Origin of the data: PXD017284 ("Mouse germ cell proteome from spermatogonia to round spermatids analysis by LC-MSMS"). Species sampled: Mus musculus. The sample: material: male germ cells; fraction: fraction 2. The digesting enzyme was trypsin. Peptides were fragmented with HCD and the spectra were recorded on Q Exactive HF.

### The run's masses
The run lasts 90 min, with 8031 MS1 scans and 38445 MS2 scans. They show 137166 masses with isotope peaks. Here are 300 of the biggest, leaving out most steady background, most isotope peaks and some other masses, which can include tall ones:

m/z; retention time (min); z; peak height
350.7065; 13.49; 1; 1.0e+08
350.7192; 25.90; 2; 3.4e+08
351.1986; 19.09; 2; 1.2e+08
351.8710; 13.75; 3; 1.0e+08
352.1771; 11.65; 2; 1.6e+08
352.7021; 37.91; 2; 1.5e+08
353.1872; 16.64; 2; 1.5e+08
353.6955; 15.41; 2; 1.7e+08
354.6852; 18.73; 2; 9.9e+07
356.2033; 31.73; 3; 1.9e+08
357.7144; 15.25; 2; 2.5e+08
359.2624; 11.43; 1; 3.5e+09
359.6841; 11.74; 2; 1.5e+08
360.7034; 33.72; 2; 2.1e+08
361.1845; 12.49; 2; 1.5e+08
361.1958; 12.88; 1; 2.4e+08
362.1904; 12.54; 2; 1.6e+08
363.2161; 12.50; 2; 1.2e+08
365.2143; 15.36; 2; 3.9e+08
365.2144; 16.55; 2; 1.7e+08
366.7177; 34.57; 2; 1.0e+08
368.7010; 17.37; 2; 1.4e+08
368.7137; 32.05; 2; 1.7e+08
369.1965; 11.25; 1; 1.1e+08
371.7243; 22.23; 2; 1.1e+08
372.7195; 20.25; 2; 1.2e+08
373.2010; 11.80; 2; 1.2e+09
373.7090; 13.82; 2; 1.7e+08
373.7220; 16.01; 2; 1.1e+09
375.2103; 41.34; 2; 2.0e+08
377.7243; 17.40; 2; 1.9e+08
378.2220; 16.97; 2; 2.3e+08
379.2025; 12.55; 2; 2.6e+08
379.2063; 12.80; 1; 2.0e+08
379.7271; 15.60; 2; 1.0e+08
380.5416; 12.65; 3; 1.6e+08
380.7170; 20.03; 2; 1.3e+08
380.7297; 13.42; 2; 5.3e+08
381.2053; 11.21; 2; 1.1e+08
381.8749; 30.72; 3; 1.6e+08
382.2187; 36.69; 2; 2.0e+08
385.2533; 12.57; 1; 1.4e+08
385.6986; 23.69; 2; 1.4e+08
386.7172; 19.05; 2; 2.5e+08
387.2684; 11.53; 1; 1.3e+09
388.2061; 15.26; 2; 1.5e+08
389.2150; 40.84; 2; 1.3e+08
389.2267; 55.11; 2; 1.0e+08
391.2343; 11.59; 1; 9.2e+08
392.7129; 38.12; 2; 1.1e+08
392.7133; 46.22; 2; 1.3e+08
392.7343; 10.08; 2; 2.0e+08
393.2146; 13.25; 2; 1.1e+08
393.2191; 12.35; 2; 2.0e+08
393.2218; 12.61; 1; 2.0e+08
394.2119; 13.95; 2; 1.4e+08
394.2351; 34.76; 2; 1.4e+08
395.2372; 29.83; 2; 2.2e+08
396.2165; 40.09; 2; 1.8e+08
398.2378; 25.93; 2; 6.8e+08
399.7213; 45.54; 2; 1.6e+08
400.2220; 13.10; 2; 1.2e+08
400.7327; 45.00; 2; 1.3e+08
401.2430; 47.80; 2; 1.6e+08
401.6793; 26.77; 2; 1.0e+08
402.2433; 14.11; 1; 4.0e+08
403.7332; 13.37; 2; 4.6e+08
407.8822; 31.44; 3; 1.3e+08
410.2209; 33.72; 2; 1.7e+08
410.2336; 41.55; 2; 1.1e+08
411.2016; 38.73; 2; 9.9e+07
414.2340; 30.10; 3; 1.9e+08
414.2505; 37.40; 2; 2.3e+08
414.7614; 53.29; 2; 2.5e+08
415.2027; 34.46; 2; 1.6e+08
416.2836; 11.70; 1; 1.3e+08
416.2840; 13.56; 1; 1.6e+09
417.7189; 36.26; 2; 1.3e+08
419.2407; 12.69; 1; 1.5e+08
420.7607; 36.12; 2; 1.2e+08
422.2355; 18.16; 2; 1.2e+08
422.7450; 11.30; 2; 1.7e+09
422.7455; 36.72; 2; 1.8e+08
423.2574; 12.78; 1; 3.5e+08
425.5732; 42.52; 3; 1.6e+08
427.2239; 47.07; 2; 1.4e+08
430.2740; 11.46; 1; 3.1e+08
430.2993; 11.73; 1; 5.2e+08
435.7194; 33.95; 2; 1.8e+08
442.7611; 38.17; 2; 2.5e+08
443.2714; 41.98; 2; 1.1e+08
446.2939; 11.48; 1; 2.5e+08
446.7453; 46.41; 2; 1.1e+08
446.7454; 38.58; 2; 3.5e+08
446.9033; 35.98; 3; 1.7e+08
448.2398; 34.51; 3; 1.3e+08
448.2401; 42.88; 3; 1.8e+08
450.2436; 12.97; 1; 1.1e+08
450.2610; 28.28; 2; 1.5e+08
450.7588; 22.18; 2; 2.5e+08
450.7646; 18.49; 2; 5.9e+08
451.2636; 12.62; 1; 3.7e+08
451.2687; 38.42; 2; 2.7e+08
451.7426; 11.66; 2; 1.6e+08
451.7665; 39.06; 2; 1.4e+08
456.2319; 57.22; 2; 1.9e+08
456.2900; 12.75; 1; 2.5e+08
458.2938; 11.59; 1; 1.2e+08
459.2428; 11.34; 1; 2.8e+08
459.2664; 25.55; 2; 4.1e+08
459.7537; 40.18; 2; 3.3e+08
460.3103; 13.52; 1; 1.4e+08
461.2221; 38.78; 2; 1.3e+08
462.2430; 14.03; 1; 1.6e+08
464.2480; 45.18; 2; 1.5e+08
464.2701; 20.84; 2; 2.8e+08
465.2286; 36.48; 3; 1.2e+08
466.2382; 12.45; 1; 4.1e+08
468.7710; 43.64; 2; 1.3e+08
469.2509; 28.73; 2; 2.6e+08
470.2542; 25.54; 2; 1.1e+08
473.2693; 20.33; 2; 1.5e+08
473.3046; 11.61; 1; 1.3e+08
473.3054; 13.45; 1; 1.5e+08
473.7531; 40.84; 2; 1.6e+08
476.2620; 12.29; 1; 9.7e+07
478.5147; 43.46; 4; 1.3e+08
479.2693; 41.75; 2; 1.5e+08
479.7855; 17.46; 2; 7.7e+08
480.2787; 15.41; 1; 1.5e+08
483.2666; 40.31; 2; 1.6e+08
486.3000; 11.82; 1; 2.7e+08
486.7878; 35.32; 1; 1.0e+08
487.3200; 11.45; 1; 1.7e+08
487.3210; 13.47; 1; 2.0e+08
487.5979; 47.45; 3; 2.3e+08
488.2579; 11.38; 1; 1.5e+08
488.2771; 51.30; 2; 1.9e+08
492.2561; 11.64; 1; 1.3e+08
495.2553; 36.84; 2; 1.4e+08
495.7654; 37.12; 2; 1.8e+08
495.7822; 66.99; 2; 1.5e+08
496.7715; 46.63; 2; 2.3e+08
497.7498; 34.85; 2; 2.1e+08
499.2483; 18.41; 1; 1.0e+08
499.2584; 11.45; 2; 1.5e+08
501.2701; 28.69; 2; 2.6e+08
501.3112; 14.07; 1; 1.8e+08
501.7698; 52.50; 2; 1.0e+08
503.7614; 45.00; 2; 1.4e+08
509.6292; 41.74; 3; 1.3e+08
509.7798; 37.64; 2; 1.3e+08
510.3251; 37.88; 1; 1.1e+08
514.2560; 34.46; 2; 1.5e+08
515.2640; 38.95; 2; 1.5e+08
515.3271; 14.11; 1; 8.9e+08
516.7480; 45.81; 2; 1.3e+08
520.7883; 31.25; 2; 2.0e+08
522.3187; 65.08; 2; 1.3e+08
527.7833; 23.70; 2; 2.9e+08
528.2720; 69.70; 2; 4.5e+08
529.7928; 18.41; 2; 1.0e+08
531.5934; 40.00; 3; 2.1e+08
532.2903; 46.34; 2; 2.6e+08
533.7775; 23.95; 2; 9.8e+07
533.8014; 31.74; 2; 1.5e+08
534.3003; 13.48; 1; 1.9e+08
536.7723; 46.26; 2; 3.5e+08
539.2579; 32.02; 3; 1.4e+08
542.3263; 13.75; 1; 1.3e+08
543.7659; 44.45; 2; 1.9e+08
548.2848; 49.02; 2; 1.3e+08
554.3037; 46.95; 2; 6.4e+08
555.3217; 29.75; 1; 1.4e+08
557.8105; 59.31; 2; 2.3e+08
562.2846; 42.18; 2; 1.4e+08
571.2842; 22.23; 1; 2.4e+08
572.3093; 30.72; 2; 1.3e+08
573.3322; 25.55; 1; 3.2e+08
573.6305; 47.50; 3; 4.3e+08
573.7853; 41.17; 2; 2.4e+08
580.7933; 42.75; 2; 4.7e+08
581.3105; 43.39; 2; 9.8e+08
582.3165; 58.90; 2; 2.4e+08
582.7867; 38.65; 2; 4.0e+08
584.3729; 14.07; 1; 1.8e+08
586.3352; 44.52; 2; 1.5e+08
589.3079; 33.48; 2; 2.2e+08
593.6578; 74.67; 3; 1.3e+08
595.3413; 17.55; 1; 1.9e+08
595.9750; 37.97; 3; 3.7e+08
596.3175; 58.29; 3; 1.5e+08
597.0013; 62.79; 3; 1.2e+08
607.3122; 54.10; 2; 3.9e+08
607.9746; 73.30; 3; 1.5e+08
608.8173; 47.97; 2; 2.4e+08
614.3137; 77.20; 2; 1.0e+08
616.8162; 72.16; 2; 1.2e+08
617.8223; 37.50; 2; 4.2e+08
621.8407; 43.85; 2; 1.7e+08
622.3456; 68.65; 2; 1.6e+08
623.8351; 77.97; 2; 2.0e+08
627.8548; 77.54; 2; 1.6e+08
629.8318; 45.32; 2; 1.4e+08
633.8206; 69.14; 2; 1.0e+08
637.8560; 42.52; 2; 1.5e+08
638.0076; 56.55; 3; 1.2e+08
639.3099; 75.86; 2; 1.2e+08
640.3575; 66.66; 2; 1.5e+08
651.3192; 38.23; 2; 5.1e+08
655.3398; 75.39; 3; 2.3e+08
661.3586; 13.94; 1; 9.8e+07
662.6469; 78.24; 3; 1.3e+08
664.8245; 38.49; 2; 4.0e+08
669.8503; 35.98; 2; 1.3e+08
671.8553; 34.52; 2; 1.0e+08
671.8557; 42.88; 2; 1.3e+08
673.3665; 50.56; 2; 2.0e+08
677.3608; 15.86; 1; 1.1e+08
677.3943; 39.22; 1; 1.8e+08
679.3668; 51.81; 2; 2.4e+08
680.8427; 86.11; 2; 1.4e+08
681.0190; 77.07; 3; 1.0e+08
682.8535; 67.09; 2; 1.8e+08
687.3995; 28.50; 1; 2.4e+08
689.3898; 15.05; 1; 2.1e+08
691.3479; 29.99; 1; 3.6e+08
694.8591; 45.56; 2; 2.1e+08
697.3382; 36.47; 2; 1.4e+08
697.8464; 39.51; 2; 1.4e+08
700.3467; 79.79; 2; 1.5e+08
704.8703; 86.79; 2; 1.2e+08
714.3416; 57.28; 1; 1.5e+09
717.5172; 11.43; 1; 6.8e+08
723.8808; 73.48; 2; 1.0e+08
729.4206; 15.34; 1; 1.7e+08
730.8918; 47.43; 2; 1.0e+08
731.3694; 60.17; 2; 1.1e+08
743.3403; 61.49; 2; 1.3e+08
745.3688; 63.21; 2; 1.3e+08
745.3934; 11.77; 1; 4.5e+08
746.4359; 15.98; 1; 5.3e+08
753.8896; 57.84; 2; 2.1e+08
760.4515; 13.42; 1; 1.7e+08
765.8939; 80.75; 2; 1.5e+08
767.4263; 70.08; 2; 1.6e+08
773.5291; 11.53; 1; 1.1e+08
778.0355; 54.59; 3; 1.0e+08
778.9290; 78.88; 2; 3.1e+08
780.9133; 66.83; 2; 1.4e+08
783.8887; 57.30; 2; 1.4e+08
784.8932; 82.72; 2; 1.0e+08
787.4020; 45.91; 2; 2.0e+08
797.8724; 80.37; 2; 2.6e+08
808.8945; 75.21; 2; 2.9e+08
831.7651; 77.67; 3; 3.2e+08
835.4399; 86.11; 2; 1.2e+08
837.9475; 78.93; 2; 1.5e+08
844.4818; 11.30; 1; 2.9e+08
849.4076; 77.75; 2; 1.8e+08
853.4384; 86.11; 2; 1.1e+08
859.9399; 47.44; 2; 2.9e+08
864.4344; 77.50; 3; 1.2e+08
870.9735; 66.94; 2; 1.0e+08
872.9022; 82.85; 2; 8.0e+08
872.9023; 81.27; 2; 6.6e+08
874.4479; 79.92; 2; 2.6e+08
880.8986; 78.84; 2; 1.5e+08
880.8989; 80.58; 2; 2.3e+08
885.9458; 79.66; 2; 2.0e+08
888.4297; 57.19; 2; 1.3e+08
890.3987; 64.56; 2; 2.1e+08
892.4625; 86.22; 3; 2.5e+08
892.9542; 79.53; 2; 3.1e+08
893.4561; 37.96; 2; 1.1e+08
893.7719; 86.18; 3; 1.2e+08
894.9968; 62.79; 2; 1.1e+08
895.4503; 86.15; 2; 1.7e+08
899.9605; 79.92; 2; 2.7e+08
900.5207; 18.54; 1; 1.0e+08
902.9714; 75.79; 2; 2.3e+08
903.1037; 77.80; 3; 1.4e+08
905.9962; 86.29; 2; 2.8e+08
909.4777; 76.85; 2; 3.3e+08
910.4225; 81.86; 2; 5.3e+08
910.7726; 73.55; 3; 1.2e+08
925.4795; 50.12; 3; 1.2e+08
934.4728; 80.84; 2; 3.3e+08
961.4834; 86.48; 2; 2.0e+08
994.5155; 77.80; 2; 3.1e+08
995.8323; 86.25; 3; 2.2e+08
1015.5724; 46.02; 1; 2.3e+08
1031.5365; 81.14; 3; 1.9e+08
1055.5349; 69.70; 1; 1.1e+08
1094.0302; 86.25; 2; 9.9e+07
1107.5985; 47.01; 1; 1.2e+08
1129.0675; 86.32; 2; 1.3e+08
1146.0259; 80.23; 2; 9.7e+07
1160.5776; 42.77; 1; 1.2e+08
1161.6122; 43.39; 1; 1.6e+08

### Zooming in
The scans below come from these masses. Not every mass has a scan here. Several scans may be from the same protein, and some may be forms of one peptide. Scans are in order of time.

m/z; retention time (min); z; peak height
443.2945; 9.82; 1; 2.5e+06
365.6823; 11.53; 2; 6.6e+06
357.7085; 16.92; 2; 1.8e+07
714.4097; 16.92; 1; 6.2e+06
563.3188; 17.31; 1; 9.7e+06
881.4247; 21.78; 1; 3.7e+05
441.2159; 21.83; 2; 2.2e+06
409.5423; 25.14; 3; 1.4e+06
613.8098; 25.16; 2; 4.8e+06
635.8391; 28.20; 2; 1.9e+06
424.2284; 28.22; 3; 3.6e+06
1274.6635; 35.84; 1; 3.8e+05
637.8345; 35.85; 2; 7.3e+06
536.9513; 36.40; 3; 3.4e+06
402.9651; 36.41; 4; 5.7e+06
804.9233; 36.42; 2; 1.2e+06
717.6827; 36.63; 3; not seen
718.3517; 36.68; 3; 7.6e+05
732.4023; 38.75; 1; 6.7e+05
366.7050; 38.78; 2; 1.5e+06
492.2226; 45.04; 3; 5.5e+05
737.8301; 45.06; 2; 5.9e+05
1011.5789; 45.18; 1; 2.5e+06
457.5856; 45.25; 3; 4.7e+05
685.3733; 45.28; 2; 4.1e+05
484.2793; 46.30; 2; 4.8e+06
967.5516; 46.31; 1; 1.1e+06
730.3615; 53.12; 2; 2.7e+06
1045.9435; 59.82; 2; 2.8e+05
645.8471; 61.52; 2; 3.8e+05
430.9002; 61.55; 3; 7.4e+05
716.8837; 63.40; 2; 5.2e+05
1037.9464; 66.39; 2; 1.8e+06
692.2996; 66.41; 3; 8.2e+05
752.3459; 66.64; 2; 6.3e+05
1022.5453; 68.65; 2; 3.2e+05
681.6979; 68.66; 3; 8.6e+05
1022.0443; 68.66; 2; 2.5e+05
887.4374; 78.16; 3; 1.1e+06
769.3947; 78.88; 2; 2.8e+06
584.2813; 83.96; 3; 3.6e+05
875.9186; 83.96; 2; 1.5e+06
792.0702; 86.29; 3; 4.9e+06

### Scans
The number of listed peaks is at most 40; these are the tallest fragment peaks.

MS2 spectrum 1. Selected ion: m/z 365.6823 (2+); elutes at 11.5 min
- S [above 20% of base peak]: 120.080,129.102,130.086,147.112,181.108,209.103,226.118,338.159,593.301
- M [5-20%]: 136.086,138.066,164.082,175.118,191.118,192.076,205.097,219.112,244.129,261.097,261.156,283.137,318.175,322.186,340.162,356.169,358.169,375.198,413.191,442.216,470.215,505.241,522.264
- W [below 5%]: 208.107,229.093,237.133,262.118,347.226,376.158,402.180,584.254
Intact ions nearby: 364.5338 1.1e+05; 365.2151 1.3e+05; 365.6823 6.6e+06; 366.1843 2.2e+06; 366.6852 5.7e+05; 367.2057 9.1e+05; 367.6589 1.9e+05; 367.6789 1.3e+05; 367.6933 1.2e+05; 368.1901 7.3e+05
Ion assignments: y1 +K = 147.112, y2 +N = 261.156, y3 +G = 318.175, y4 +G = 375.198, y5 +F = 522.264, y6 +A = 593.301, b2 +HA = 209.103, b3 +F = 356.169, b4 +G = 413.191, b5 +G = 470.215, b6 +N = 584.254, y1-H2O = 129.102, y1-NH3 = 130.086, y2-NH3 = 244.129, y4-NH3 = 358.169, y5-NH3 = 505.241, b3-H2O = 338.159, a2 = 181.108, a5 = 442.216, AF-CO internal = 191.118, FG internal = 205.097, AF internal = 219.112, GGN internal = 229.093, FGG internal = 262.118, FGGN internal = 376.158, imm(F) = 120.080
Proposed sequence: HAFGGNK
Conf.: 99%
From: ATP-dependent RNA helicase DHX8 (Dhx8, A2A4P0)

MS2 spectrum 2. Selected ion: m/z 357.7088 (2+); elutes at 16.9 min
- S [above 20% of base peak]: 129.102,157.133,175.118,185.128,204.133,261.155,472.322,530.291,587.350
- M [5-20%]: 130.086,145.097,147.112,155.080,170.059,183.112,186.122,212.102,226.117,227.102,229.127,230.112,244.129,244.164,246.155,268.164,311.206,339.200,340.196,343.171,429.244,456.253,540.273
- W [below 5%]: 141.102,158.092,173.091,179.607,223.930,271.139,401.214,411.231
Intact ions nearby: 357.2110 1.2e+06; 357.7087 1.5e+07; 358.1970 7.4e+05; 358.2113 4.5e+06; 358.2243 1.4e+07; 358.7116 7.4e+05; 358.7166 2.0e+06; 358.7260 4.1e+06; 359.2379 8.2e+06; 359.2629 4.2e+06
Ion assignments: y1 +K = 147.112, y2 +G = 204.133, y3 +G = 261.155, y4^2+ +P = 179.607, y5 +A = 429.244, y6 +T = 530.291, b2 +AL = 185.128, y1-H2O = 129.102, y1-NH3 = 130.086, y2-H2O = 186.122, y3-NH3 = 244.129, y4-H2O = 340.196, b3-H2O = 268.164, b4-H2O = 339.200, a2 = 157.133, TA-CO internal = 145.097, PG internal = 155.080, TA internal = 173.091, PGG internal = 212.102, APG internal = 226.117
Proposed sequence: ALTAPGGK
Conf.: 99%
From: Exosome complex exonuclease RRP44 (Dis3, Q9CSH3)

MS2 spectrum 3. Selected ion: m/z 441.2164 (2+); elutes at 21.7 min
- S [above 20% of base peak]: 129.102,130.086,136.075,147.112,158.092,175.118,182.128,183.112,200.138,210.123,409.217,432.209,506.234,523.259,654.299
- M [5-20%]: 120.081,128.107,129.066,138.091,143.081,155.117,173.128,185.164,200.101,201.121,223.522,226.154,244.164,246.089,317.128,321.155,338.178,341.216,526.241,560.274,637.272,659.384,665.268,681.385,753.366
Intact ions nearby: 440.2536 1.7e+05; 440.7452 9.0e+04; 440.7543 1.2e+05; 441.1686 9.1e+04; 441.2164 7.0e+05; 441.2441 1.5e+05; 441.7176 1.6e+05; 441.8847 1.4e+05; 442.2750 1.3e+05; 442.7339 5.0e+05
Ion assignments: y1 +R = 175.118, y2 +Y = 338.178, y3 +A = 409.217, y4 +N = 523.259, y5 +M = 654.299, y6 +V = 753.366, y1-NH3 = 158.092, y2-NH3 = 321.155, y4-NH3 = 506.234, y5-NH3 = 637.272, b2-H2O = 210.123, b5-H2O = 526.241, a2 = 200.138, prec-H2O^2+ = 432.209, MN internal = 246.089, MNA internal = 317.128, imm(Y) = 136.075
Proposed sequence: QVMNAYR
Conf.: 99%
From: BOS complex subunit NCLN (Ncln, Q8VCM8)

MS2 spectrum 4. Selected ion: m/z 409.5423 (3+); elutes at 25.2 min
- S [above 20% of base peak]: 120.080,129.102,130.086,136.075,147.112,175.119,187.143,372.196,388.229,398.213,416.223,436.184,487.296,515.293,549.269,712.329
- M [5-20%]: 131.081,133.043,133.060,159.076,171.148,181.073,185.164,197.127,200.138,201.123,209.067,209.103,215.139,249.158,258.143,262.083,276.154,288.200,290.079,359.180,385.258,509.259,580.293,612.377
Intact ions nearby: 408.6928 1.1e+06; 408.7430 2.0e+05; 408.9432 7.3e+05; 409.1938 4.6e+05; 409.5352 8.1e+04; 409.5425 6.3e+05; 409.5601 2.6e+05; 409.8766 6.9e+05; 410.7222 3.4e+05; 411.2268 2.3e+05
Ion assignments: y1 +K = 147.112, y2 +E = 276.154, y3 +C[+57.0215] = 436.184, y4 +L = 549.269, y5 +Y = 712.329, b4 = 416.223, b5 +V = 515.293, y1-H2O = 129.102, y1-NH3 = 130.086, y2-H2O = 258.143, b4-H2O = 398.213, a4 = 388.229, a5 = 487.296, GT-CO internal = 131.081, GT internal = 159.076, TV internal = 201.123, C[+57.0215]E-CO internal = 262.083, C[+57.0215]E internal = 290.079, imm(C(cam)) = 133.043, imm(Y) = 136.075
Proposed sequence: RGTTVYLC[+57.0215]EK
Conf.: 99%
From: Exosome complex exonuclease RRP44 (Dis3, Q9CSH3)

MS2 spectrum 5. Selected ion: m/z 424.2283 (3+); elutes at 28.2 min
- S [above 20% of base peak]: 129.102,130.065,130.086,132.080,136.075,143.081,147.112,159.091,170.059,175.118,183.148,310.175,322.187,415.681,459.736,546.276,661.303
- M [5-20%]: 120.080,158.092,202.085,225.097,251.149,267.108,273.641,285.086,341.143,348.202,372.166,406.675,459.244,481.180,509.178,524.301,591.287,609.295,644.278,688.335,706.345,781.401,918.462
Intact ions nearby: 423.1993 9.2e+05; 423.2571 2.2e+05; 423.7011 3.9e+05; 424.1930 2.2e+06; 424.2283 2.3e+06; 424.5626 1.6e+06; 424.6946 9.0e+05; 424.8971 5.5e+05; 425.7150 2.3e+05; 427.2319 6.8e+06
Ion assignments: y1 +K = 147.112, y2 +Y = 310.175, y4 +TL = 524.301, y6 +EQ = 781.401, y7 +H = 918.462, y7^2+ = 459.736, b2 +AA = 143.081, y1-H2O = 129.102, y1-NH3 = 130.086, PIH internal = 348.202, PIHEQT internal = 706.345, imm(Y) = 136.075
Proposed sequence: AAPIHEQTLYK
Conf.: 99%
From: Large ribosomal subunit protein mL37 (Mrpl37, Q921S7)

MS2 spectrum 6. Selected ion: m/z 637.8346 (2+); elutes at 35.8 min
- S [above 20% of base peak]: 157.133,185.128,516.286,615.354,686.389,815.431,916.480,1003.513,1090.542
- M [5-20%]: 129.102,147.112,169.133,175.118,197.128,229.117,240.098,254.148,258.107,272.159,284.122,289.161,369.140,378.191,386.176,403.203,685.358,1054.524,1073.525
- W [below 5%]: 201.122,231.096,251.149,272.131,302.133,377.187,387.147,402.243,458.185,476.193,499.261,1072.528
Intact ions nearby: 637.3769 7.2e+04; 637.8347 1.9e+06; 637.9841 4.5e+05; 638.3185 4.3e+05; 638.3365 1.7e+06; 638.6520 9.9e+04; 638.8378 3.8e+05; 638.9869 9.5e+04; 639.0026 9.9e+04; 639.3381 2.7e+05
Ion assignments: y1 +R = 175.118, y2 +N = 289.161, y3 +N = 403.203, y4 +L = 516.286, y5 +V = 615.354, y6 +A = 686.389, y7 +E = 815.431, y8 +T = 916.480, y9 +S = 1003.513, y10 +S = 1090.542, b2 +AI = 185.128, b3 +S = 272.159, y2-NH3 = 272.131, y3-NH3 = 386.176, y4-NH3 = 499.261, y10-H2O = 1072.528, y10-NH3 = 1073.525, b3-H2O = 254.148, a2 = 157.133, IS internal = 201.122, TE internal = 231.096, TEA-H2O internal = 284.122, TEA internal = 302.133
Proposed sequence: AISSTEAVLNNR
Conf.: 99%
From: RNA-binding protein 27 (Rbm27, Q5SFM8) (or a close relative)

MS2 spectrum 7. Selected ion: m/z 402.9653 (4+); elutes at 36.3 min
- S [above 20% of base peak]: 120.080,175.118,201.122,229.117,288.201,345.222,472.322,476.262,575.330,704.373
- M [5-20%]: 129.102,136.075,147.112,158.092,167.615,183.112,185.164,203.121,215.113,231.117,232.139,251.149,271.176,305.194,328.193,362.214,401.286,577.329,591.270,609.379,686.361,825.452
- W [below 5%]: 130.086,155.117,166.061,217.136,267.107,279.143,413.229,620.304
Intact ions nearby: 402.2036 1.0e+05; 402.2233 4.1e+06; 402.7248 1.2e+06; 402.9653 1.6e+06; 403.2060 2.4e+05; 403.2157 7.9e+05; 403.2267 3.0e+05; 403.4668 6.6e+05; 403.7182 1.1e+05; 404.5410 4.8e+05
Ion assignments: y1 +R = 175.118, y2 +L = 288.201, y3 +L = 401.286, y4 +A = 472.322, y5 +H = 609.379, y5^2+ = 305.194, y7 +SE = 825.452, y7^2+ = 413.229, y1-NH3 = 158.092, y2-NH3 = 271.176, b3-NH3 = 362.214, b5-NH3 = 620.304, imm(F) = 120.080
Proposed sequence: KIHEEFSEHALLR
Conf.: 99%
From: Exosome complex exonuclease RRP44 (Dis3, Q9CSH3)
Likely also present: VEVMLGR, charge 2, m/z 402.22; its peaks: b2 = 229.117, y2 = 232.139, y3 = 345.222, y4 = 476.262, y5 = 575.330, y6 = 704.373

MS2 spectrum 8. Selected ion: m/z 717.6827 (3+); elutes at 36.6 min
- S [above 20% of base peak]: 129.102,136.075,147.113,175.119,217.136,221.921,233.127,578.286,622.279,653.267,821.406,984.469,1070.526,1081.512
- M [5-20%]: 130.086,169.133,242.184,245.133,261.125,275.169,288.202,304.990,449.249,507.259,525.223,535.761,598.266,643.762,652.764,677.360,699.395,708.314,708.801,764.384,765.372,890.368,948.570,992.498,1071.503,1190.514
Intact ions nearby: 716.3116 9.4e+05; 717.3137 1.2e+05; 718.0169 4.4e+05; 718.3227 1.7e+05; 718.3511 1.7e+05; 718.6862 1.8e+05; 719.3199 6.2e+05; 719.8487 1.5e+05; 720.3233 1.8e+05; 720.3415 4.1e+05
Ion assignments: y1 +R = 175.119, y5 = 578.286, y6 +V = 677.360, y7 +S = 764.384, y8 +G = 821.406, y9 +Y = 984.469, y10 +P = 1081.512, b4 = 449.249, b10 = 1070.526, b10^2+ = 535.761, PPSQD internal = 525.223, PPPSQD internal = 622.279, imm(Y) = 136.075
Proposed sequence: TPLHPPPSQDPYGSVSQTSR
Conf.: 90%
From: Histone-lysine N-methyltransferase 2C (Kmt2c, Q8BRH4)

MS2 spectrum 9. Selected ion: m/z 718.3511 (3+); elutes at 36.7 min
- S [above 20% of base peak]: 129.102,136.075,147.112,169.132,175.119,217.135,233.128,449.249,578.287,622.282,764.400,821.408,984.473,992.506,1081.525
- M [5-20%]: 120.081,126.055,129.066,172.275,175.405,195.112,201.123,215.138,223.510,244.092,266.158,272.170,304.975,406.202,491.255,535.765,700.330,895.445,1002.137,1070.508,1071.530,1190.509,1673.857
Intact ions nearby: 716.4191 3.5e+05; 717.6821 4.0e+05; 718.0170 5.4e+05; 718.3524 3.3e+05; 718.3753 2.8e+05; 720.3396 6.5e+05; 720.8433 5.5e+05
Ion assignments: y1 +R = 175.119, y4 +QTS = 491.255, y5 +S = 578.287, y8 +GSV = 821.408, y9 +Y = 984.473, y10 +P = 1081.525, b4 = 449.249, b10^2+ = 535.765, PP internal = 195.112, QD internal = 244.092, PPPSQD internal = 622.282, imm(Y) = 136.075
Proposed sequence: TPLHPPPSQDPYGSVSQTSR at M+2
Conf.: 90%
From: Histone-lysine N-methyltransferase 2C (Kmt2c, Q8BRH4)

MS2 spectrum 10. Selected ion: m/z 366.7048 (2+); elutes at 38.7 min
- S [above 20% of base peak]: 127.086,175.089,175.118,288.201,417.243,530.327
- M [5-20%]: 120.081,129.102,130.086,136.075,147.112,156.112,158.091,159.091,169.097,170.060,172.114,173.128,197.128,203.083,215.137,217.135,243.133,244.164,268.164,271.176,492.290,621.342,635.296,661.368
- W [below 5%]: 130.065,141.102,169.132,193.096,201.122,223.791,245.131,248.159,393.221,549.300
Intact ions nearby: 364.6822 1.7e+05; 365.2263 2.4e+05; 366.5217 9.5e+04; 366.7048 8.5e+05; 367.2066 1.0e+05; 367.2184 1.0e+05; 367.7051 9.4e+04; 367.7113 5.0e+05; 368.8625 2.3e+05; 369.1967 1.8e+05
Ion assignments: y1 +K = 147.112, y4 +QAA = 417.243, y5 +L = 530.327, y6 +M = 661.368, b2 +AM = 203.083, y1-H2O = 129.102, y1-NH3 = 130.086, y2-NH3 = 201.122, y3-H2O = 271.176, a2 = 175.089
Proposed sequence: AMLQAAK
Conf.: 95%
From: Uncharacterized protein (Pramex1, Q9D4Z5)

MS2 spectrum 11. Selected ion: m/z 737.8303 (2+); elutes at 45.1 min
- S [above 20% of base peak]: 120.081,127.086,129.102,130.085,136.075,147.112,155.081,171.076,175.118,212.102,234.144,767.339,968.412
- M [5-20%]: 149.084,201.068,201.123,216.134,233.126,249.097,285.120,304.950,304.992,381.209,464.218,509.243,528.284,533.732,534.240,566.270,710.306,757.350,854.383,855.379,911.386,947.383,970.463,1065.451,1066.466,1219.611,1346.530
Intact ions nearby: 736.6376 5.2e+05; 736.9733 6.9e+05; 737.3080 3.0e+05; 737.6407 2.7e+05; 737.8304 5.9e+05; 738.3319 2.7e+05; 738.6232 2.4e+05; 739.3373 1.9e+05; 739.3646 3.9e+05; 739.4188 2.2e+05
Ion assignments: y1 +K = 147.112, y2 +S = 234.144, y3 +F = 381.209, y4 +F = 528.284, y6 +ND = 757.350, y8 +NV = 970.463, b8 = 947.383, y1-H2O = 129.102, y1-NH3 = 130.085, a2 = 216.134, imm(F) = 120.081
Proposed sequence: KDC[+57.0215]TNVNDFFSK
Conf.: 99%
From: Serine/threonine-protein kinase RIO1 (Riok1, Q922Q2)

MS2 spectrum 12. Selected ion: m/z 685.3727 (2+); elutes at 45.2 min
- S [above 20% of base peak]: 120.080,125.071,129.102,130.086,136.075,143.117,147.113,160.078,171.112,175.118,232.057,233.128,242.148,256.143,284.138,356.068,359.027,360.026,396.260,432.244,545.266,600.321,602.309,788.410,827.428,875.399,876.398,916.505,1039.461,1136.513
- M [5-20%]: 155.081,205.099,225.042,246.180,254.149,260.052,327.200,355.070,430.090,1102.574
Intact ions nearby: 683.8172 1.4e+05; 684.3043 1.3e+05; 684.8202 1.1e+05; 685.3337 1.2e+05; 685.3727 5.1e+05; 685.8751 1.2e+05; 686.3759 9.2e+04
Ion assignments: y1 +K = 147.113, y2 +V = 246.180, y7 = 788.410, y8 +K = 916.505, y9 +W = 1102.574, y10^2+ +P = 600.321, b2 +GI = 171.112, y1-H2O = 129.102, y1-NH3 = 130.086, a2 = 143.117, QVV internal = 327.200
Proposed sequence: GIPWKDEAQVVK
Conf.: 99%
From: ATP-binding cassette sub-family A member 2 (Abca2, P41234)

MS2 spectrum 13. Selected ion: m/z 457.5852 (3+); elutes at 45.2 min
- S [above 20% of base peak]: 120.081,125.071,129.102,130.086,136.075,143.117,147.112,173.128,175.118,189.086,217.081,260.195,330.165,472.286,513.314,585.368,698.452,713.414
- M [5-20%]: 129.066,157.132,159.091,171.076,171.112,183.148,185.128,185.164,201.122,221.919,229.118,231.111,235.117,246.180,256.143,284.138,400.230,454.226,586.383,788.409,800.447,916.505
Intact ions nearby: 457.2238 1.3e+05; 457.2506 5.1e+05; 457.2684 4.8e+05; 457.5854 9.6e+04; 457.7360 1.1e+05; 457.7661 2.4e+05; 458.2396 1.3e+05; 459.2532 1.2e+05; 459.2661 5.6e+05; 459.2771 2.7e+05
Ion assignments: y1 +K = 147.112, y2 +V = 246.180, y3^2+ +V = 173.128, y7 = 788.409, y8 +K = 916.505, b2 +GI = 171.112, y1-H2O = 129.102, y1-NH3 = 130.086, a2 = 143.117, imm(W) = 159.091
Proposed sequence: GIPWKDEAQVVK at M+1
Conf.: 99%
From: ATP-binding cassette sub-family A member 2 (Abca2, P41234)

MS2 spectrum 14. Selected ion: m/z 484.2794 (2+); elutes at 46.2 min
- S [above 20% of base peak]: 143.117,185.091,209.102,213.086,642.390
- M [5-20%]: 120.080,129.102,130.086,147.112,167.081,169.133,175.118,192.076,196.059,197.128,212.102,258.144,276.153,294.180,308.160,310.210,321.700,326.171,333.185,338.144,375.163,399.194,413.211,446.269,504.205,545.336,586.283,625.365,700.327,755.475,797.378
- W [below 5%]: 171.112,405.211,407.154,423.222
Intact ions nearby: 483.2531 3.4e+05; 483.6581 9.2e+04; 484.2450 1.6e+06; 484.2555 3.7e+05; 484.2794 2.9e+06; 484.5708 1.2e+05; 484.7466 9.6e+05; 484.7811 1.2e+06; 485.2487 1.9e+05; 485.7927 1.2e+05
Ion assignments: y1 +R = 175.118, y3 +AS = 333.185, y4 +I = 446.269, y5 +V = 545.336, y6 +P = 642.390, y6^2+ = 321.700, y7 +L = 755.475, b2 +DP = 213.086, b3 +L = 326.171, b4 +P = 423.222, y6-NH3 = 625.365, b3-H2O = 308.160, b4-H2O = 405.211, a2 = 185.091, PV-CO internal = 169.133, PV internal = 197.128, LPV internal = 310.210
Proposed sequence: DPLPVIASR
Conf.: 99%
From: Large ribosomal subunit protein mL37 (Mrpl37, Q921S7)

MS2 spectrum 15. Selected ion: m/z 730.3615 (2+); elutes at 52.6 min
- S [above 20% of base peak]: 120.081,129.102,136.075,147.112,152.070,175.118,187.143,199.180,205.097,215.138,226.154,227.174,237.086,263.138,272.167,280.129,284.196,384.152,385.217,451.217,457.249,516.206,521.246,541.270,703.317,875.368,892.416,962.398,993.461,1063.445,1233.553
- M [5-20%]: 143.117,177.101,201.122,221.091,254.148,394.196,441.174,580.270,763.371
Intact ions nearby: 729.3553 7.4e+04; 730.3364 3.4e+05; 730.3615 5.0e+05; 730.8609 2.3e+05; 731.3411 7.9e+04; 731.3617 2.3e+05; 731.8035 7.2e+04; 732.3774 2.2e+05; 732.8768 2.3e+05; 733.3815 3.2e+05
Ion assignments: y1 +R = 175.118, y2 +P = 272.167, y4 +AN = 457.249, y6 +MD = 703.317, y8 +GD = 875.368, y9 +S = 962.398, y10 +T = 1063.445, y12 +GL = 1233.553, b2 +LI = 227.174, b3 +G = 284.196, a2 = 199.180
Proposed sequence: LIGLTSGDMDANPR
Conf.: 99%
From: RNA-binding protein 27 (Rbm27, Q5SFM8)

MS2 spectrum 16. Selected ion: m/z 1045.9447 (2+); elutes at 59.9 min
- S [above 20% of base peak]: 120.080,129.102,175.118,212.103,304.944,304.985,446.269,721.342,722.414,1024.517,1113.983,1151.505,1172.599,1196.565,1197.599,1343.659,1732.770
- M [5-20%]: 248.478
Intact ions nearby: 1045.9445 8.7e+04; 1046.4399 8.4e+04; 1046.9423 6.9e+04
Ion assignments: y1 +R = 175.118, y4 +SAI = 446.269, y6 +YI = 722.414, y12 = 1343.659, y15 +C[+57.0215]DN = 1732.770, b2 +NP = 212.103, imm(F) = 120.080
Proposed sequence: NPM[+15.9949]C[+57.0215]DNFGDQSSYISAIR
Conf.: 90%
From: Nuclear RNA export factor 1 (Nxf1, Q99JX7)

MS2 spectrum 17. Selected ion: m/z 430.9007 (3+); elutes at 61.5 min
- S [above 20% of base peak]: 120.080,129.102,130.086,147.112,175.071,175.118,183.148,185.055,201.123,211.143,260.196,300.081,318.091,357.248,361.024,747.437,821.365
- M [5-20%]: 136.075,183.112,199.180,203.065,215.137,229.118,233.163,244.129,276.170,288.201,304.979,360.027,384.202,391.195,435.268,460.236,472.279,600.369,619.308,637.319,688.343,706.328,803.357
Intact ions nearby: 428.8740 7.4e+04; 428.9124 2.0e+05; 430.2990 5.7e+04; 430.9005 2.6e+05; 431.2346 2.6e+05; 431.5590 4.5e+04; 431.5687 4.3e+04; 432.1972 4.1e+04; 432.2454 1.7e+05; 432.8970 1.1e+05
Ion assignments: y1 +K = 147.112, y2 +L = 260.196, y3 +P = 357.248, y4 +D = 472.279, y5 +K = 600.369, y6 +F = 747.437, b2 +ID = 229.118, y1-H2O = 129.102, y1-NH3 = 130.086, a2 = 201.123, DS-CO internal = 175.071, PL-CO internal = 183.148, DS-H2O internal = 185.055, DS internal = 203.065, PL internal = 211.143, KD internal = 244.129, FK internal = 276.170, DSD-H2O internal = 300.081, DSD internal = 318.091, FKD internal = 391.195, imm(F) = 120.080
Proposed sequence: IDSDLFKDPLK
Conf.: 99%
From: Histone-lysine N-methyltransferase 2C (Kmt2c, Q8BRH4)

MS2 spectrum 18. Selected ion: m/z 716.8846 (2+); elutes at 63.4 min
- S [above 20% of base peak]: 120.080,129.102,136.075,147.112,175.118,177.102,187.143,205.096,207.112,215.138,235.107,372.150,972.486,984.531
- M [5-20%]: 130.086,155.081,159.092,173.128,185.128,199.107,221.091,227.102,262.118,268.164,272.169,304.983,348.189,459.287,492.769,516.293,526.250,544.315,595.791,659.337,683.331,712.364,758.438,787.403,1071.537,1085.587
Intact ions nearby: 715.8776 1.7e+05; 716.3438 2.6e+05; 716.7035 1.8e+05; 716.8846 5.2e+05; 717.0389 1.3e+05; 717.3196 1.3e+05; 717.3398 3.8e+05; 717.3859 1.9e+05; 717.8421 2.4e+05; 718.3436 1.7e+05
Ion assignments: y1 +K = 147.112, y4 +LAQ = 459.287, y7 +GLE = 758.438, y9 +PE = 984.531, y9^2+ = 492.769, y10 +T = 1085.587, b2 +YA = 235.107, b3 +L = 348.189, y1-H2O = 129.102, y1-NH3 = 130.086, a2 = 207.112, AL internal = 185.128, LT-CO internal = 187.143, TP internal = 199.107, LT internal = 215.138, PE internal = 227.102, PEGLE internal = 526.250, imm(Y) = 136.075
Proposed sequence: YALTPEGLELAQK
Conf.: 99%
From: Structure-specific endonuclease subunit MUS81 (Mus81, Q91ZJ0)

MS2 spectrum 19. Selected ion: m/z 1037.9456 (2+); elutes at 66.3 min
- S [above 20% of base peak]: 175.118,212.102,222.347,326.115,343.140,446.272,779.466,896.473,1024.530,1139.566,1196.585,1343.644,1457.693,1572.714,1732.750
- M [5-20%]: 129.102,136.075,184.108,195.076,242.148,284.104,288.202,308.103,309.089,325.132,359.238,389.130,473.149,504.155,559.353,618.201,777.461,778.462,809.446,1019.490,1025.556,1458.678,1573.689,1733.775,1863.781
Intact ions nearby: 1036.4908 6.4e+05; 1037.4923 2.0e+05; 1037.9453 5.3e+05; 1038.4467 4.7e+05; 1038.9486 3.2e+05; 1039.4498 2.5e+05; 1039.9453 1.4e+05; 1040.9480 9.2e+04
Against scan 16, this peptide measures about 16.00 Da lighter. Recurring here: scan 16's b2, y1, y4, y12 and y15.
Ion assignments: y1 +R = 175.118, y2 +I = 288.202, y3 +A = 359.238, y4 +S = 446.272, y5 +I = 559.353, y7 +SY = 809.446, y8 +S = 896.473, y9 +Q = 1024.530, y10 +D = 1139.566, y11 +G = 1196.585, y12 +F = 1343.644, y13 +N = 1457.693, y14 +D = 1572.714, y15 +C[+57.0215] = 1732.750, y16 +M = 1863.781, b2 +NP = 212.102, b3 +M = 343.140, b5 +C[+57.0215]D = 618.201, b2-NH3 = 195.076, b3-H2O = 325.132, b3-NH3 = 326.115, a2 = 184.108, PMC[+57.0215] internal = 389.130, PMC[+57.0215]D internal = 504.155, imm(Y) = 136.075
Proposed sequence: NPMC[+57.0215]DNFGDQSSYISAIR
Conf.: 99%
From: Nuclear RNA export factor 1 (Nxf1, Q99JX7)

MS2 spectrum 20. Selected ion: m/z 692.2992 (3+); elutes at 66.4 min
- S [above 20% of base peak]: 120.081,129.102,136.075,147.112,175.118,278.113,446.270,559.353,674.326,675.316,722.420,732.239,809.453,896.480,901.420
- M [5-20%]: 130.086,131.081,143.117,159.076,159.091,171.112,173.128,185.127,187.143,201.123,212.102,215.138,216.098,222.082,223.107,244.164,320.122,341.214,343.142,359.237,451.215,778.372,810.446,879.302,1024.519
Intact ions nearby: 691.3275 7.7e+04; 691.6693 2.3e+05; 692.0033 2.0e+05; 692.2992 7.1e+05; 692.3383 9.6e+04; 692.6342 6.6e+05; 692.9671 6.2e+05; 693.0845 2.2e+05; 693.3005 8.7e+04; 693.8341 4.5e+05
Same neutral mass as scan 19, in a different charge state and at about the same time. Recurring here: scan 19's b2, b3, y1, y3, y4, y5, y7 and y8.
Ion assignments: y1 +R = 175.118, y3 +AI = 359.237, y4 +S = 446.270, y5 +I = 559.353, y6 +Y = 722.420, y7 +S = 809.453, y8 +S = 896.480, b2 +NP = 212.102, b3 +M = 343.142, b6 +C[+57.0215]DN = 732.239, b7 +F = 879.302, SA-CO internal = 131.081, SA internal = 159.076, IS-CO internal = 173.128, AI internal = 185.127, IS internal = 201.123, QS internal = 216.098, FGD internal = 320.122, SSYI internal = 451.215, imm(F) = 120.081, imm(Y) = 136.075
Proposed sequence: NPMC[+57.0215]DNFGDQSSYISAIR
Conf.: 99%
From: Nuclear RNA export factor 1 (Nxf1, Q99JX7)

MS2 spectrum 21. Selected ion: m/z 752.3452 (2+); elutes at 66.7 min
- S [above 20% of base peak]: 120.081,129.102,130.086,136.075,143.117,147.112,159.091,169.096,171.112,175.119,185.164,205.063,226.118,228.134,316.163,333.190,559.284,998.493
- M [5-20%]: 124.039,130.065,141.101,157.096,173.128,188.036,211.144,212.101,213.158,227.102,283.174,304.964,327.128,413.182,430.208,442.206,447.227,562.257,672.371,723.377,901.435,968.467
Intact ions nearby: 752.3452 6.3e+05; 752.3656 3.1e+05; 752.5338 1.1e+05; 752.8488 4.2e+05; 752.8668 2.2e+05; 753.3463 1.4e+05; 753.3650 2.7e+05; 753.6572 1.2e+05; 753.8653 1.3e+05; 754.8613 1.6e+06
Ion assignments: y1 +K = 147.112, y2 +W = 333.190, y4 +PE = 559.284, y5 +I = 672.371, y7 +ND = 901.435, y8 +P = 998.493, b2 +GI = 171.112, b3 +G = 228.134, y1-H2O = 129.102, y1-NH3 = 130.086, y2-NH3 = 316.163, a2 = 143.117, IP internal = 211.144, PN internal = 212.101, PE internal = 227.102, PND internal = 327.128, PEW internal = 413.182, imm(W) = 159.091
Proposed sequence: GIGMM[+15.9949]PNDIPEWK
Conf.: 80%
Next best: GIGM[+15.9949]MPNDIPEWK (confidence 20%)
The doubt is over which residue is modified.
From: ATP-dependent RNA helicase DHX8 (Dhx8, A2A4P0)

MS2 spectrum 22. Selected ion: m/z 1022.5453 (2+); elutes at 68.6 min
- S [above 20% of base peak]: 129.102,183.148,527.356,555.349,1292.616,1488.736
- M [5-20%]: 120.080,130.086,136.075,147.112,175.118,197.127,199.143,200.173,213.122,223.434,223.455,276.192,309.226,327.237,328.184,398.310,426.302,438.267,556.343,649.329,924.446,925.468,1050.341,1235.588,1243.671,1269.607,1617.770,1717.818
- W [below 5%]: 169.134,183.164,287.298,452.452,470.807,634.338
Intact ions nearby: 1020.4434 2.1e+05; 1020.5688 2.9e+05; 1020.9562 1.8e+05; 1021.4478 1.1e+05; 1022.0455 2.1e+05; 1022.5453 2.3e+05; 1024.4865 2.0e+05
Ion assignments: y1 +R = 175.118, y5 = 649.329, y7 +FQ = 924.446, y10 +PVD = 1235.588, y11 +G = 1292.616, y13 +PV = 1488.736, y14 +E = 1617.770, b3 +KVV = 327.237, b4 +V = 426.302, b5 +E = 555.349, b3-H2O = 309.226, a2 = 200.173, a4 = 398.310, PV-CO internal = 169.134, PV internal = 197.127, VV internal = 199.143, VVE internal = 328.184, imm(F) = 120.080
Proposed sequence: KVVVEPVGPVDFQPETFR at M+1
Conf.: 90%
From: Large ribosomal subunit protein mL37 (Mrpl37, Q921S7)

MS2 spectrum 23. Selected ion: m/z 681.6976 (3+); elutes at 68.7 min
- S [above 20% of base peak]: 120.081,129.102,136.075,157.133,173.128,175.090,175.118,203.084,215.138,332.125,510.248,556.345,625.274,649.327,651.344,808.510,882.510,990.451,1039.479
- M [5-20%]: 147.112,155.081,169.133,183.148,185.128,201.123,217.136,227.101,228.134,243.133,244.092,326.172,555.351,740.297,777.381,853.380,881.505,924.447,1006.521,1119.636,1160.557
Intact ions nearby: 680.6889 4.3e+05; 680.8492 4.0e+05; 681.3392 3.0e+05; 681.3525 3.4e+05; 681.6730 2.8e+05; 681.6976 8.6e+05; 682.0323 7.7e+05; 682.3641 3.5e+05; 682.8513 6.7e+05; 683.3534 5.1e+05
Ion assignments: y1 +R = 175.118, y5 = 649.327, y6 +Q = 777.381, y7 +F = 924.447, y8 +D = 1039.479, b5 = 555.351, b11 = 1119.636, VEP internal = 326.172, imm(F) = 120.081
Proposed sequence: KVVVEPVGPVDFQPETFR
Conf.: 90%
From: Large ribosomal subunit protein mL37 (Mrpl37, Q921S7)

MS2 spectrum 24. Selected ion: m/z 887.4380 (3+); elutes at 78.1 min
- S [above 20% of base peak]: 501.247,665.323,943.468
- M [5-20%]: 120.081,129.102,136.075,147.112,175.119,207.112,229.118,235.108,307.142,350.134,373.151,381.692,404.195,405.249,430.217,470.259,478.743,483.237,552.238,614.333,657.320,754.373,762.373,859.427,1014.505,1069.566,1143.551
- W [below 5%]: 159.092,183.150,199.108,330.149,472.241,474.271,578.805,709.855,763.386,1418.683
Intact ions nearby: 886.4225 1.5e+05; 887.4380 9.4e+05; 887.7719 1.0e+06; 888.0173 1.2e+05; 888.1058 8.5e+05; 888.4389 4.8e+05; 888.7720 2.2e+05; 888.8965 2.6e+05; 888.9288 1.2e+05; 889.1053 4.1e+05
Ion assignments: y1 +K = 147.112, y2 +C[+57.0215] = 307.142, y3 +P = 404.195, y4 +P = 501.247, y5 +L = 614.333, y8 +PTM = 943.468, y8^2+ = 472.241, y9 +A = 1014.505, y10 +E = 1143.551, b2 +LD = 229.118, b5 +GHE = 552.238, b6 +L = 665.323, b7 +P = 762.373, b7^2+ = 381.692, b8 +P = 859.427, b8^2+ = 430.217, b9^2+ +P = 478.743, b10 +I = 1069.566, b11^2+ +S = 578.805, b13 +FD = 1418.683, b13^2+ = 709.855, y1-H2O = 129.102, y4-H2O = 483.237, PT internal = 199.108, SF-CO internal = 207.112, SF internal = 235.108, PTM internal = 330.149, SFD internal = 350.134, LPPP internal = 405.249, PPISFD internal = 657.320, imm(F) = 120.081
Proposed sequence: LDGHELPPPISFDVEAPTMLPPC[+57.0215]K
Conf.: 99%
From: Nuclear RNA export factor 1 (Nxf1, Q99JX7)

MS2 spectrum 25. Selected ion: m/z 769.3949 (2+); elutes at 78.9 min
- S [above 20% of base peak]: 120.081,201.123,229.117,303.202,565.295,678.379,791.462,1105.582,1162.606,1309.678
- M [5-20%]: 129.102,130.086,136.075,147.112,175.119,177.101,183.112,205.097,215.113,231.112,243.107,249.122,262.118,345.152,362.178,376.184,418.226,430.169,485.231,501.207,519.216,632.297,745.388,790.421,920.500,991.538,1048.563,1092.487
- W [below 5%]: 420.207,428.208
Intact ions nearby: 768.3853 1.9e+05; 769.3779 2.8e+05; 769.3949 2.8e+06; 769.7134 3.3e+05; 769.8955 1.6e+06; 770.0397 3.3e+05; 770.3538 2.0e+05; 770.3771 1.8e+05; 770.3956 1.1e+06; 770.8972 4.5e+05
Ion assignments: y1 +K = 147.112, y3 +GV = 303.202, y4 +D = 418.226, y5 +F = 565.295, y6 +L = 678.379, y7 +L = 791.462, y8 +E = 920.500, y9 +A = 991.538, y10 +G = 1048.563, y11 +G = 1105.582, y12 +G = 1162.606, y13 +F = 1309.678, b2 +VE = 229.117, b3 +F = 376.184, y1-H2O = 129.102, y1-NH3 = 130.086, a2 = 201.123, FG-CO internal = 177.101, FG internal = 205.097, GGGA internal = 243.107, FGG internal = 262.118, imm(F) = 120.081
Proposed sequence: VEFGGGAELLFDGVK
Conf.: 99%
From: Ubiquitin-related modifier 1 (Urm1, Q9D2P4)

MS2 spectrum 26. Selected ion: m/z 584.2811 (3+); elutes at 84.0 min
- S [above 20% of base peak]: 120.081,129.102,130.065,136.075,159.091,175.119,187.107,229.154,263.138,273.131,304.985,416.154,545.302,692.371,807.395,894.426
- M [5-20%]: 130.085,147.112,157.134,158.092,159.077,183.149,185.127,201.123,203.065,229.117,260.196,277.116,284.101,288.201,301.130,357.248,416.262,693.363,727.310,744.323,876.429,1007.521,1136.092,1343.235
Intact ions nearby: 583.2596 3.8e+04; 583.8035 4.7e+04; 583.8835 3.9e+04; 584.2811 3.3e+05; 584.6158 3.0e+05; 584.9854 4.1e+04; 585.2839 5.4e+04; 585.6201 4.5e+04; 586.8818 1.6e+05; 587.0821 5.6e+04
Ion assignments: y1 +R = 175.119, y2 +L = 288.201, y3 +Q = 416.262, y4 +E = 545.302, y5 +F = 692.371, y6 +D = 807.395, y7 +S = 894.426, y8 +L = 1007.521, b2 +NW = 301.130, b3 +D = 416.154, b7 = 744.323, y1-NH3 = 158.092, y7-H2O = 876.429, b2-NH3 = 284.101, b7-NH3 = 727.310, a2 = 273.131, AL-CO internal = 157.134, SA internal = 159.077, AL internal = 185.127, VS internal = 187.107, LS internal = 201.123, SD internal = 203.065, FE internal = 277.116, imm(F) = 120.081, imm(W) = 159.091
Proposed sequence: NWDVSAALSDFEQLR
Conf.: 99%
From: OTU domain-containing protein 7B (Otud7b, B2RUR8)

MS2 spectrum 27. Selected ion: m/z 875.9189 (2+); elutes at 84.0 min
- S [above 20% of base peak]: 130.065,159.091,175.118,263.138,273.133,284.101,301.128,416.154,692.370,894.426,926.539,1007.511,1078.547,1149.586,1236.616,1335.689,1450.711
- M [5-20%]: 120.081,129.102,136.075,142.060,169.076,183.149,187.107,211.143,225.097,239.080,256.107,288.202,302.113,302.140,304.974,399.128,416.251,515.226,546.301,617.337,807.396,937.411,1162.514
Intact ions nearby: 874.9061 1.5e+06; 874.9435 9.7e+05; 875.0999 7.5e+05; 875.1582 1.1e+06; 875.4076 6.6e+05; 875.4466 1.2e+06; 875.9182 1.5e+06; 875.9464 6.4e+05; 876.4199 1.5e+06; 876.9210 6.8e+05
Same neutral mass as scan 26, at another charge and at about the same time. The peaks in common include that scan's b2, b3, y1, y2, y5, y6, y7 and y8.
Ion assignments: y1 +R = 175.118, y2 +L = 288.202, y5 +FEQ = 692.370, y6 +D = 807.396, y7 +S = 894.426, y8 +L = 1007.511, y9 +A = 1078.547, y10 +A = 1149.586, y11 +S = 1236.616, y12 +V = 1335.689, y13 +D = 1450.711, b2 +NW = 301.128, b3 +D = 416.154, b4 +V = 515.226, b2-NH3 = 284.101, b3-NH3 = 399.128, a2 = 273.133, VS internal = 187.107, WD internal = 302.113, imm(F) = 120.081, imm(W) = 159.091
Proposed sequence: NWDVSAALSDFEQLR
Conf.: 99%
From: OTU domain-containing protein 7B (Otud7b, B2RUR8)

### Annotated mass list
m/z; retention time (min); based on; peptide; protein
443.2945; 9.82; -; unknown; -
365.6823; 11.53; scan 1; HAFGGNK; Dhx8
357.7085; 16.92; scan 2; ALTAPGGK; Dis3
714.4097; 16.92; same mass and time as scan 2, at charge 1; ALTAPGGK; Dis3
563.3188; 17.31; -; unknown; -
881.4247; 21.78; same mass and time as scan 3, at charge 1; QVMNAYR; Ncln
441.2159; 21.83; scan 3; QVMNAYR; Ncln
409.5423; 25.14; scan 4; RGTTVYLC[+57.0215]EK; Dis3
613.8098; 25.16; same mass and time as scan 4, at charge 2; RGTTVYLC[+57.0215]EK; Dis3
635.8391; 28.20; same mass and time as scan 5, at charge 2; AAPIHEQTLYK; Mrpl37
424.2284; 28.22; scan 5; AAPIHEQTLYK; Mrpl37
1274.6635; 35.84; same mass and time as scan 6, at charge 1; AISSTEAVLNNR; Rbm27 (or a close relative)
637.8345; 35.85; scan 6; AISSTEAVLNNR; Rbm27 (or a close relative)
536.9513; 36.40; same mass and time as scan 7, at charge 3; KIHEEFSEHALLR; Dis3
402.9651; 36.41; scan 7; KIHEEFSEHALLR; Dis3
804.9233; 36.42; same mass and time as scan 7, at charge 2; KIHEEFSEHALLR; Dis3
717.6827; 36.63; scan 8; TPLHPPPSQDPYGSVSQTSR; Kmt2c
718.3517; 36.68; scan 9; TPLHPPPSQDPYGSVSQTSR at M+2; Kmt2c
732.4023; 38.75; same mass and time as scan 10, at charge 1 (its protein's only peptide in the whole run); AMLQAAK; Pramex1 (rests on one peptide)
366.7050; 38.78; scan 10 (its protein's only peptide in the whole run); AMLQAAK; Pramex1 (rests on one peptide)
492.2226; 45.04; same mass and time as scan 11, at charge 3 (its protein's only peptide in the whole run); KDC[+57.0215]TNVNDFFSK; Riok1 (rests on one peptide)
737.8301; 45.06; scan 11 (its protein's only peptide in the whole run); KDC[+57.0215]TNVNDFFSK; Riok1 (rests on one peptide)
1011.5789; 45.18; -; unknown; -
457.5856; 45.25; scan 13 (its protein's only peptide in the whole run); GIPWKDEAQVVK at M+1; Abca2 (rests on one peptide)
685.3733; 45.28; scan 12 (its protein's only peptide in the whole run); GIPWKDEAQVVK; Abca2 (rests on one peptide)
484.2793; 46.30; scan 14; DPLPVIASR; Mrpl37
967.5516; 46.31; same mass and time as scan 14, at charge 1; DPLPVIASR; Mrpl37
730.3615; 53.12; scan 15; LIGLTSGDMDANPR; Rbm27
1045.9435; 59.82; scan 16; NPM[+15.9949]C[+57.0215]DNFGDQSSYISAIR; Nxf1
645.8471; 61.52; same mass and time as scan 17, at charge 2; IDSDLFKDPLK; Kmt2c
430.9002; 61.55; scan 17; IDSDLFKDPLK; Kmt2c
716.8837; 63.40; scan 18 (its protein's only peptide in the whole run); YALTPEGLELAQK; Mus81 (rests on one peptide)
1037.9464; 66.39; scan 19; NPMC[+57.0215]DNFGDQSSYISAIR; Nxf1
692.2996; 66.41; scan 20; NPMC[+57.0215]DNFGDQSSYISAIR; Nxf1
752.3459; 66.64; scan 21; GIGMM[+15.9949]PNDIPEWK (site uncertain); Dhx8
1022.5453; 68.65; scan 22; KVVVEPVGPVDFQPETFR at M+1; Mrpl37
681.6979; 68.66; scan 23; KVVVEPVGPVDFQPETFR; Mrpl37
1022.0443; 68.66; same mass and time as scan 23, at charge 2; KVVVEPVGPVDFQPETFR; Mrpl37
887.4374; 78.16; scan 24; LDGHELPPPISFDVEAPTMLPPC[+57.0215]K; Nxf1
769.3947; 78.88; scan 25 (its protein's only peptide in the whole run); VEFGGGAELLFDGVK; Urm1 (rests on one peptide)
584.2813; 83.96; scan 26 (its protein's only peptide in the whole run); NWDVSAALSDFEQLR; Otud7b (rests on one peptide)
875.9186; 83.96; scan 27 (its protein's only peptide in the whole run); NWDVSAALSDFEQLR; Otud7b (rests on one peptide)
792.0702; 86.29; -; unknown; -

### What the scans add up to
- Scans 1 and 21: 2 peptides of ATP-dependent RNA helicase DHX8 (Dhx8, A2A4P0). These scans cover residues 551-563 and 565-571 of its 1244 residues.
- Scans 2, 4 and 7: 3 peptides of Exosome complex exonuclease RRP44 (Dis3, Q9CSH3). These scans cover residues 526-535, 677-689 and 945-952 of its 958 residues.
- Scans 5, 14, 22 and 23: 3 peptides of Large ribosomal subunit protein mL37 (Mrpl37, Q921S7). These scans cover residues 90-100, 234-242 and 395-412 of its 423 residues.
- Scans 6 and 15: 2 peptides of RNA-binding protein 27 (Rbm27, Q5SFM8). These scans cover residues 518-531 and 654-665 of its 1060 residues. 1 of the peptides could also come from a close relative.
- Scans 8, 9 and 17: 2 peptides of Histone-lysine N-methyltransferase 2C (Kmt2c, Q8BRH4). These scans cover residues 1720-1730 and 2039-2058 of its 4903 residues.
- Scans 16, 19, 20 and 24: 2 peptides of Nuclear RNA export factor 1 (Nxf1, Q99JX7). These scans cover residues 324-341 and 350-373 of its 618 residues.